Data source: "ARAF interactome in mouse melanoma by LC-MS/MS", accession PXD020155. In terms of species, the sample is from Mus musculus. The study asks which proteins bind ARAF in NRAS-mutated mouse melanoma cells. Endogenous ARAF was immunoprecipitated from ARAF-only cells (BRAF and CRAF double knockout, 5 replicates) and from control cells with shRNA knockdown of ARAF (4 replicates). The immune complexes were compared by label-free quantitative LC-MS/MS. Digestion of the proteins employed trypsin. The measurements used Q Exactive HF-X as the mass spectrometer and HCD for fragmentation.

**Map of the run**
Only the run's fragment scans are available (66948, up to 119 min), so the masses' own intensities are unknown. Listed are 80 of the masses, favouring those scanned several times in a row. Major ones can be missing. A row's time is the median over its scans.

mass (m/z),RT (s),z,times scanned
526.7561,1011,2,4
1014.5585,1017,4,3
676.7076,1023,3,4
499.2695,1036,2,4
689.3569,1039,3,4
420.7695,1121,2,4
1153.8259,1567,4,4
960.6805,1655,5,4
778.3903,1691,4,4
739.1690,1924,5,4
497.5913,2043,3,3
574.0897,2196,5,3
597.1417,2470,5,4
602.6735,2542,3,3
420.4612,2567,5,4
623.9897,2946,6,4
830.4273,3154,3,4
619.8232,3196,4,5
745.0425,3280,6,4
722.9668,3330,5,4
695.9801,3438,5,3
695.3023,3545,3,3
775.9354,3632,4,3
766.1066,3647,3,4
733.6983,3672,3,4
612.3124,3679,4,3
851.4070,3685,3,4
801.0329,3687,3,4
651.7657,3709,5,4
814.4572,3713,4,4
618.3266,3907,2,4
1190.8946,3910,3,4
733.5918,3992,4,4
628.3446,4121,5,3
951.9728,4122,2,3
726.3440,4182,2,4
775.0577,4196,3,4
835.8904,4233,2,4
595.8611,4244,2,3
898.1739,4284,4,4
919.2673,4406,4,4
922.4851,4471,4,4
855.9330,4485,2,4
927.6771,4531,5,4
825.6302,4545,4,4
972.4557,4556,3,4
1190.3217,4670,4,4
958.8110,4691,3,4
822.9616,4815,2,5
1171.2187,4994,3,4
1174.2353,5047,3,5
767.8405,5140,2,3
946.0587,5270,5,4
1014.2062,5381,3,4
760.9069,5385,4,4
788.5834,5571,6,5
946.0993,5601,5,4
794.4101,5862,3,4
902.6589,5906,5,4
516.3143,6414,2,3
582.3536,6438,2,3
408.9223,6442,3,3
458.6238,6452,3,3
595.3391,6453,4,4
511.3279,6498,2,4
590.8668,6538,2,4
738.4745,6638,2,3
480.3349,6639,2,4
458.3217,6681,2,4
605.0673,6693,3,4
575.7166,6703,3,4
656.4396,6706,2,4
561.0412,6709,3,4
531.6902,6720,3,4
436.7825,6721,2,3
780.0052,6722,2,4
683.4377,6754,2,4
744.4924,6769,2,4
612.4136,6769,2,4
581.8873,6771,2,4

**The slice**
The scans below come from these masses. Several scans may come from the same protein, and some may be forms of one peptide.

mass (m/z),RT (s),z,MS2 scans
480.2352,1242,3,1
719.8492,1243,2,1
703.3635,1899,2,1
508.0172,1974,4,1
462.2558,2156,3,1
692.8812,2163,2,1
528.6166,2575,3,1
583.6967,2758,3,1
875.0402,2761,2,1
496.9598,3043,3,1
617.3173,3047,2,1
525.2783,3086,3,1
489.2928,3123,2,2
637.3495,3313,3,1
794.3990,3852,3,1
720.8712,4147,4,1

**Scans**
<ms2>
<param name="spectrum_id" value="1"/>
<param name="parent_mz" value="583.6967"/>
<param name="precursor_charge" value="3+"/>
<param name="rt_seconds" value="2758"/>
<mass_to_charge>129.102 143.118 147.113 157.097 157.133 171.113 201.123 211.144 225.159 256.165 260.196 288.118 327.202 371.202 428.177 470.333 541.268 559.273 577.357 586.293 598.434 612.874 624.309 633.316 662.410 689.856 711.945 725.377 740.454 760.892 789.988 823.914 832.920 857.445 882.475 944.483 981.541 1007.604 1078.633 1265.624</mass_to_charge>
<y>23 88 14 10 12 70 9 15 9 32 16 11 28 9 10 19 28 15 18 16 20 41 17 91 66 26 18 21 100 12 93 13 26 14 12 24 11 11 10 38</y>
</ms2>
Fragment matches:
129.10	y1-H2O
143.12	a2
147.11	y1
157.10	internal VG
171.11	b2
211.14	internal PI
256.17	internal VVG
260.20	y2
327.20	b4
470.33	y4
577.36	y11(2+)
598.43	y5
612.87	y12(2+)
662.41	y13(2+)
711.95	y14(2+)
740.45	y15(2+)
789.99	y16(2+)
Ranked matches:
  AVVGVVAGGGRIDKPILK | 99%

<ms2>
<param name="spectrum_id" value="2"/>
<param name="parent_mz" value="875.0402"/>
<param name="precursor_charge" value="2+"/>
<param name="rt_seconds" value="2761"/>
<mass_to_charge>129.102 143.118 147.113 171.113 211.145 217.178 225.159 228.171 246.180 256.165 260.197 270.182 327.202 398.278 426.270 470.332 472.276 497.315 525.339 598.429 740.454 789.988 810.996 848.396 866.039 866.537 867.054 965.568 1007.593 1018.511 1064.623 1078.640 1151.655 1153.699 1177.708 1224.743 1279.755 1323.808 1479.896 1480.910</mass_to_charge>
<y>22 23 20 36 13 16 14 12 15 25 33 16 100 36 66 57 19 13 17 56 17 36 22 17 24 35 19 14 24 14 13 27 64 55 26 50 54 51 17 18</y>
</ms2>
Same neutral mass as scan 1, at another charge and at about the same time. Shared peaks include scan 1's b2, b4, y1, y2, y4, y5, y15(2+) and y16(2+).
Fragment matches:
129.10	y1-H2O
143.12	a2
147.11	y1
171.11	b2
211.15	internal PI
256.17	internal VVG
260.20	y2
270.18	b3
327.20	b4
398.28	a5
426.27	b5
470.33	y4
525.34	b6
598.43	y5
740.45	y15(2+)
789.99	y16(2+)
866.04	parent-H2O(2+)
866.54	parent-H2O(2+)+i
1151.66	b13
1153.70	y11
1224.74	y12
1279.76	b14
1323.81	y13
1479.90	y15
1480.91	y15+i
Ranked matches:
  AVVGVVAGGGRIDKPILK | 99%

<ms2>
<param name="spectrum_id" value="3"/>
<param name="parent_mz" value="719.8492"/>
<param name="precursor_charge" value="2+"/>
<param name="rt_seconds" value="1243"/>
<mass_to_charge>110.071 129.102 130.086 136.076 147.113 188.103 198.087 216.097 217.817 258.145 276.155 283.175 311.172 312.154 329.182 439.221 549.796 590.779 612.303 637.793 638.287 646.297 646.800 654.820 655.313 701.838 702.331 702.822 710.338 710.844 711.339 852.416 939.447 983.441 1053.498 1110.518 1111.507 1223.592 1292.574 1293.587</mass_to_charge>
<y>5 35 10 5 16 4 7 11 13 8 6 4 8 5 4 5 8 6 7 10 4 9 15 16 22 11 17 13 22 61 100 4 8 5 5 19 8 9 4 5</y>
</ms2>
Fragment matches:
129.10	y1-H2O
130.09	y1-NH3
136.08	imm. Y
147.11	y1
188.10	a2
198.09	b2-H2O
216.10	b2
258.15	y2-H2O
276.16	y2
311.17	b3-H2O
312.15	b3-NH3
329.18	b3
439.22	y3
612.30	y10(2+)
637.79	b11-H2O(2+)
638.29	b11-NH3(2+)
646.80	b11(2+)
710.84	parent-H2O(2+)
711.34	parent-NH3(2+)
852.42	y6
939.45	y7
983.44	b9-NH3
1053.50	y8
1110.52	y9
1223.59	y10
1292.57	b11
1293.59	b11+i
Ranked matches:
  QSLGNSQREYEK | 99%

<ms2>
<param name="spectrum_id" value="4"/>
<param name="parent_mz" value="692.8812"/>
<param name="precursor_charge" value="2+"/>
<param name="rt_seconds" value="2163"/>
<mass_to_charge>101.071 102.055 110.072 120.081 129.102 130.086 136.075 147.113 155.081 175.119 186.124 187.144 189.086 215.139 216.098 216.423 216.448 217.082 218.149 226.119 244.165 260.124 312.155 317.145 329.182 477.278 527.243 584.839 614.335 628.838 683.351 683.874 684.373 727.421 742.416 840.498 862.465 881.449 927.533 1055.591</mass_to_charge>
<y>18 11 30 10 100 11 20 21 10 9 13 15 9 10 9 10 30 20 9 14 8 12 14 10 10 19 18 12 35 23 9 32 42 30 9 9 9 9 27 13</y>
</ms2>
Fragment matches:
101.07	imm. Q
102.06	a1
110.07	imm. H
129.10	y1-H2O
130.09	y1-NH3
147.11	y1
189.09	a2
216.10	internal QS
217.08	b2
312.16	b3-H2O
329.18	internal SLQ
477.28	y4
527.24	b5-H2O
584.84	y10(2+)
614.34	y5
683.87	parent-H2O(2+)
684.37	parent-NH3(2+)
727.42	y6
840.50	y7
927.53	y8
1055.59	y9
Ranked matches:
  ESLQSLLHSSRK | 99%

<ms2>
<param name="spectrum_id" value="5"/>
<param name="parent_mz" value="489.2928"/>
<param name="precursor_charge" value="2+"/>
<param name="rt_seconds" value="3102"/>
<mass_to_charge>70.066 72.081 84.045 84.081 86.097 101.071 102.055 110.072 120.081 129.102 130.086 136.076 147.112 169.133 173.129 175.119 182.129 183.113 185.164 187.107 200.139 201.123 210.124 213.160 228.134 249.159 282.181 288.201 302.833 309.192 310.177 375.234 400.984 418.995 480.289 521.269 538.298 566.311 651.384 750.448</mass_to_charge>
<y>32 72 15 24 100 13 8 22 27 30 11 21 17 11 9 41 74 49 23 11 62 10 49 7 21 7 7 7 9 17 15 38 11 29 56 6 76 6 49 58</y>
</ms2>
Fragment matches:
72.08	imm. V
84.05	imm. Q-NH3
86.10	imm. L/I
101.07	a1
136.08	imm. Y
173.13	internal SI-CO
175.12	y1
183.11	internal SI-H2O
185.16	internal VL-CO
200.14	a2
201.12	internal SI
210.12	b2-H2O
213.16	internal VL
228.13	b2
288.20	y2
309.19	b3-H2O
310.18	b3-NH3
375.23	y3
480.29	parent-H2O(2+)
521.27	y4-NH3
538.30	y4
651.38	y5
750.45	y6
Ranked matches:
  QVVLYSIR | 99%

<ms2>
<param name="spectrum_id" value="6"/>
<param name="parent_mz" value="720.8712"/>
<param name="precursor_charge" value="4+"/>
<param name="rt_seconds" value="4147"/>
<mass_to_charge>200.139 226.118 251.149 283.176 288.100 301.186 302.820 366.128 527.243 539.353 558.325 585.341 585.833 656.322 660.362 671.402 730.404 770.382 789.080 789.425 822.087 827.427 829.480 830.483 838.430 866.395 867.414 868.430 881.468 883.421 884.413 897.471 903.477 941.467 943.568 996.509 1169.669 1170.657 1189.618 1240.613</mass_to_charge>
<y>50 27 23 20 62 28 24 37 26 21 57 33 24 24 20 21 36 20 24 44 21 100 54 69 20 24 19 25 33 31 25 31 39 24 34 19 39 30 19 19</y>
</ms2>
Fragment matches:
288.10	b2
558.33	y5
585.34	y10(2+)
671.40	y6
789.08	y19(3+)
827.43	y20(3+)
1169.67	y10
Ranked matches:
  [+42.0106]-MNIDVEFHIRHNYPWSKLPTNVK | 90%

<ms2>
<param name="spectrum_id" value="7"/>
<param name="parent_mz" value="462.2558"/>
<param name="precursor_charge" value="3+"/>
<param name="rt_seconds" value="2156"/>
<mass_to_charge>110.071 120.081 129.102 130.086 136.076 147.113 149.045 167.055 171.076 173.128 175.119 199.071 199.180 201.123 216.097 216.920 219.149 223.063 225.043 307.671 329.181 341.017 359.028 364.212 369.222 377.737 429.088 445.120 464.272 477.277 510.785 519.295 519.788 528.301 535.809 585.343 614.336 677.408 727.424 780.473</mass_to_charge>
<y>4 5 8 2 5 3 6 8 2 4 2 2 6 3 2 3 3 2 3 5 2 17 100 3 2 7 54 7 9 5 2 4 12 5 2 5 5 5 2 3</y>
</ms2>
Same neutral mass as scan 4, at another charge and at about the same time. Shared peaks include scan 4's y1, y4, y5 and y6.
Fragment matches:
110.07	imm. H
129.10	y1-H2O
130.09	y1-NH3
147.11	y1
199.07	b2-H2O
307.67	y5(2+)
364.21	y6(2+)
464.27	y8(2+)
477.28	y4
519.30	y9-H2O(2+)
519.79	y9-NH3(2+)
528.30	y9(2+)
614.34	y5
727.42	y6
Ranked matches:
  ESLQSLLHSSRK | 99%

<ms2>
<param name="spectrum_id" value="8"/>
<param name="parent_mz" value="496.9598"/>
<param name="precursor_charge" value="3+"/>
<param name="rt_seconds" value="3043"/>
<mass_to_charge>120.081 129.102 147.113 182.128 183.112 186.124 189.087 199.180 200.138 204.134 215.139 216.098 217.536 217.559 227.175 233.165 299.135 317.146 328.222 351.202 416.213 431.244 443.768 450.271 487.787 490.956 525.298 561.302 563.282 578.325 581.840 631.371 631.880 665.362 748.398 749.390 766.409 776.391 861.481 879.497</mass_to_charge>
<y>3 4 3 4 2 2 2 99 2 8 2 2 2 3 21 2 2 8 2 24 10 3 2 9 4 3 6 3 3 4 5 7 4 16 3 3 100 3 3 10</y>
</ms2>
Fragment matches:
200.14	a2
443.77	y7(2+)
490.96	parent-H2O(3+)
525.30	y8(2+)
581.84	y9(2+)
631.37	y10(2+)
Ranked matches:
  QVVLYSIRNQLR | 90%
Probably mixed in: LITSQVFGK (2+), giving y1 147.11, y2 204.13, b2 227.18, b3 328.22, y3 351.20, y4 450.27, y6 665.36, y7 766.41, y8 879.50

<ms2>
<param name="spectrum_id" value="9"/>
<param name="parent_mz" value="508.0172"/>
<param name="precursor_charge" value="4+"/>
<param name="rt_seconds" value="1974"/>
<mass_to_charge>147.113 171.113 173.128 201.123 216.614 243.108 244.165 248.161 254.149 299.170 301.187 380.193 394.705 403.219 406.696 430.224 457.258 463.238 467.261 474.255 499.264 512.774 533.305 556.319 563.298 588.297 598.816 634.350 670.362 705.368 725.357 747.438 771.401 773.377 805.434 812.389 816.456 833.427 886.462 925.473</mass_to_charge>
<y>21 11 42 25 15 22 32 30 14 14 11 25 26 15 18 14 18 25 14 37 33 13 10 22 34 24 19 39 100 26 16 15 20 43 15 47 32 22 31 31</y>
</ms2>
Fragment matches:
147.11	y1
173.13	internal TV-CO
201.12	internal TV
248.16	y2
406.70	y7(2+)
463.24	y8(2+)
474.26	y4
512.77	y9(2+)
556.32	b6
563.30	y10(2+)
588.30	y5
598.82	y11(2+)
670.36	b7
725.36	y6
805.43	a8
812.39	y7
833.43	b8
925.47	y8
Ranked matches:
  LARASGNYATVISHNPETK | 99%

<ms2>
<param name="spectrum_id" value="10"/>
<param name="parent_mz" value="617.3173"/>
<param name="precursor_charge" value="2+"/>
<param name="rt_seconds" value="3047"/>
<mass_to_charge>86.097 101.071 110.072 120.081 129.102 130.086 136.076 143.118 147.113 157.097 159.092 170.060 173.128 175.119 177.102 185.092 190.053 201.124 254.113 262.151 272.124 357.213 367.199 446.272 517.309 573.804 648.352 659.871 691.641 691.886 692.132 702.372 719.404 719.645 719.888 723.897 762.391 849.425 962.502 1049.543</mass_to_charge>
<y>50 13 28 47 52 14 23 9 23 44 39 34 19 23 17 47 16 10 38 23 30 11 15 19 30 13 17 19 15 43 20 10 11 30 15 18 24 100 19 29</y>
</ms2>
Fragment matches:
86.10	imm. L/I
157.10	a2
173.13	internal SI-CO
175.12	y1
185.09	b2
201.12	internal SI
254.11	b3-H2O
262.15	y2
272.12	b3
367.20	b4-H2O
446.27	y4
517.31	y5
573.80	y11(2+)
648.35	y6
762.39	y7
849.43	y8
962.50	y9
1049.54	y10
Ranked matches:
  SPSISNMAALSR | 99%

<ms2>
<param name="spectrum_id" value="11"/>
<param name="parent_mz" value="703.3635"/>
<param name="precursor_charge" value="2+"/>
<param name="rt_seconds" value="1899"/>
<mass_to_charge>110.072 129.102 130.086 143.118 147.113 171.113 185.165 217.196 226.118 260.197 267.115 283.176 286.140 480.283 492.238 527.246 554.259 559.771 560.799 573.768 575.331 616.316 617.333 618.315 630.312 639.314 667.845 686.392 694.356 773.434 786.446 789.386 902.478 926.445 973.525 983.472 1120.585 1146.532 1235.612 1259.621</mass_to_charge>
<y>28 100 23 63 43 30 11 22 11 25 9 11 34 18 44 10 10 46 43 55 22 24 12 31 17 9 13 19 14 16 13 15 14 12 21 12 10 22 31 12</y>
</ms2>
Fragment matches:
110.07	imm. H
129.10	y1-H2O
130.09	y1-NH3
143.12	a2
147.11	y1
171.11	b2
260.20	y2
286.14	b3
480.28	y4
492.24	b9(2+)
560.80	y9(2+)
573.77	b10(2+)
617.33	y5
618.32	y10(2+)
630.31	b11(2+)
667.85	y11(2+)
694.36	parent-H2O(2+)
773.43	y6
789.39	b7
902.48	y7
926.45	b8
973.53	y8
983.47	b9
1120.59	y9
1146.53	b10
1235.61	y10
1259.62	b11
Ranked matches:
  AVDFAERHGYIK | 99%

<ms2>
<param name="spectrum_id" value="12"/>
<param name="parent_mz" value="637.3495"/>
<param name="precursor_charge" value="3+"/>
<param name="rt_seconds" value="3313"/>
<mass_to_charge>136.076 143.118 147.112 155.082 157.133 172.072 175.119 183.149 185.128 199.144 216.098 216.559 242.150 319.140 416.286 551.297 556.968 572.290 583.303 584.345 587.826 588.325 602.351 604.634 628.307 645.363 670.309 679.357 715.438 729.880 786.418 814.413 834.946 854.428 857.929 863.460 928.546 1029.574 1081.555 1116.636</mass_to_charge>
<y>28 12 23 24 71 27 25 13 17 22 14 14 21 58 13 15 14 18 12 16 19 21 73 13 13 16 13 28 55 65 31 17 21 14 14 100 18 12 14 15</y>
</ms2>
Fragment matches:
147.11	y1
157.13	a2
185.13	b2
242.15	b3
556.97	y15(3+)
645.36	y5
679.36	y12(2+)
729.88	y13(2+)
786.42	y14(2+)
834.95	y15(2+)
863.46	y16(2+)
Ranked matches:
  AIGPLTSSRGPLDLQEQK | 90%

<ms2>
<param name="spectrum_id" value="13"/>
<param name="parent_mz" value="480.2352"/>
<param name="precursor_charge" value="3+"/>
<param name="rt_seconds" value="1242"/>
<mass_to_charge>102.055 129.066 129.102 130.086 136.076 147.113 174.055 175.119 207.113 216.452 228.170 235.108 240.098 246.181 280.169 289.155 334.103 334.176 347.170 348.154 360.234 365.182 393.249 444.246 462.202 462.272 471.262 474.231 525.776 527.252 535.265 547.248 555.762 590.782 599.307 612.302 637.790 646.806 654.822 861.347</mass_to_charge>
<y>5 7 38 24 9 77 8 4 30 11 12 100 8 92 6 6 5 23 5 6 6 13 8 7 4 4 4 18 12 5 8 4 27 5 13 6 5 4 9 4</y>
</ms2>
Fragment matches:
102.06	imm. E
129.10	y1-H2O
130.09	y1-NH3
136.08	imm. Y
147.11	y1
474.23	parent-H2O(3+)
527.25	y8(2+)
547.25	y9-NH3(2+)
555.76	y9(2+)
612.30	y10(2+)
637.79	b11-H2O(2+)
Ranked matches:
  QSLGNSQREYEK | 90%

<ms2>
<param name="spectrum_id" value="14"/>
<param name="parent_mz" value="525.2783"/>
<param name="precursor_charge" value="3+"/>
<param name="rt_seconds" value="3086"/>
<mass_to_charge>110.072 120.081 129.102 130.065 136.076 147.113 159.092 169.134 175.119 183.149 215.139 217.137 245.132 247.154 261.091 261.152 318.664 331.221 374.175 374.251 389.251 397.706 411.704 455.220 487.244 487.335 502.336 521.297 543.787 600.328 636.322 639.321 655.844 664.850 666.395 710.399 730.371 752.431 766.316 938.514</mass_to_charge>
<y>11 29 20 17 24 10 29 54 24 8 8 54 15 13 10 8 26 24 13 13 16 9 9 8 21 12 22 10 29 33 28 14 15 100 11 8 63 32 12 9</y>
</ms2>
Fragment matches:
110.07	imm. H
136.08	imm. Y
159.09	imm. W
175.12	y1
261.15	b4(2+)
318.66	b5(2+)
389.25	y3
411.70	b6(2+)
455.22	b7(2+)
502.34	y4
521.30	b4
636.32	b5
752.43	y6
938.51	y7
Ranked matches:
  NRIHDWSYLITR | 99%

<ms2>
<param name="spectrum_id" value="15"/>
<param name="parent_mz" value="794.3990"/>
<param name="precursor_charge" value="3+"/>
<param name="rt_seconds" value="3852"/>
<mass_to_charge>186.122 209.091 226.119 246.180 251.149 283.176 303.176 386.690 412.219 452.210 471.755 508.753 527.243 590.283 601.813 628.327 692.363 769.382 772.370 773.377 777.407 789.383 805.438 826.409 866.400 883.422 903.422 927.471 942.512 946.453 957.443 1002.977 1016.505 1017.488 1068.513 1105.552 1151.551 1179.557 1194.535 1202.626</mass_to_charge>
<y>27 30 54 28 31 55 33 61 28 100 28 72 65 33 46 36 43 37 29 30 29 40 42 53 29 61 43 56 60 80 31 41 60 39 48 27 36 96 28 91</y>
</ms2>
Fragment matches:
246.18	y2
251.15	internal HL
386.69	b6(2+)
452.21	b7(2+)
471.76	y8(2+)
508.75	b8(2+)
590.28	b9(2+)
601.81	y10(2+)
692.36	y6
772.37	b6
805.44	y7
903.42	b7
942.51	y8
946.45	b15(2+)
1002.98	b16(2+)
1016.51	b8
1068.51	b17(2+)
1105.55	y9
1179.56	b9
1202.63	y10
Ranked matches:
  YSRDHLMLYPYHLSDIMVK | 99%

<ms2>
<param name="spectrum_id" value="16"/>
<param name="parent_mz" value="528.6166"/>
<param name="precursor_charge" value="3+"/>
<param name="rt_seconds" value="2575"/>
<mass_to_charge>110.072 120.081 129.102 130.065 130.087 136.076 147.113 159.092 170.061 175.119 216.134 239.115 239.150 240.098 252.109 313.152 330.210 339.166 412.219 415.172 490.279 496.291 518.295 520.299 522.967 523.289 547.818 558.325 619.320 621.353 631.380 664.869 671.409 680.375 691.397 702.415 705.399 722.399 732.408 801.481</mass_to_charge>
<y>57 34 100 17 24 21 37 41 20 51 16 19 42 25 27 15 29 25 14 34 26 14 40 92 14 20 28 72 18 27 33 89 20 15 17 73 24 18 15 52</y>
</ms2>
Fragment matches:
110.07	imm. H
129.10	y1-H2O
130.09	y1-NH3
136.08	imm. Y
147.11	y1
159.09	imm. W
252.11	b2
313.15	internal PTN
412.22	internal PTNV
415.17	b3
558.33	y5
671.41	y6
Ranked matches:
  HNYPWSKLPTNVK | 90%

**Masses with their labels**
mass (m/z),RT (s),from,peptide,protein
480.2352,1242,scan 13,QSLGNSQREYEK,Fam91a1
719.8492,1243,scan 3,QSLGNSQREYEK,Fam91a1
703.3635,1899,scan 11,AVDFAERHGYIK,Rpl8
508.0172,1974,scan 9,LARASGNYATVISHNPETK,Rpl8
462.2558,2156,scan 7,ESLQSLLHSSRK,Fam91a1
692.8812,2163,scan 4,ESLQSLLHSSRK,Fam91a1
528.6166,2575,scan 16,HNYPWSKLPTNVK,Fam91a1
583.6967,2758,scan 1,AVVGVVAGGGRIDKPILK,Rpl8
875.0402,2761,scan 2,AVVGVVAGGGRIDKPILK,Rpl8
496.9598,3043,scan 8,QVVLYSIRNQLR,Fam91a1
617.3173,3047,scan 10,SPSISNMAALSR,Anapc1
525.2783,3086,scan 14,NRIHDWSYLITR,Cul7
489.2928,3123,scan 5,QVVLYSIR,Fam91a1
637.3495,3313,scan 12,AIGPLTSSRGPLDLQEQK,Cul7
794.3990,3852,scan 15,YSRDHLMLYPYHLSDIMVK,Fam91a1
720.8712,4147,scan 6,[+42.0106]-MNIDVEFHIRHNYPWSKLPTNVK,Fam91a1

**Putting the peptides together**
- Scans 1, 2, 9 and 11: 3 peptides of Large ribosomal subunit protein uL2 (Rpl8, P62918). These scans cover residues 31-42, 126-144 and 164-181 of its 257 residues.
- Scans 3, 4, 5, 6, 7, 8, 13, 15 and 16: 7 peptides of Protein FAM91A1 (Fam91a1, Q3UVG3). These scans cover residues 1-47, 70-88 and 753-764 of its 837 residues.
- Scans 12 and 14: 2 peptides of Cullin-7 (Cul7, Q8VE73). These scans cover residues 1101-1112 and 1492-1509 of its 1689 residues.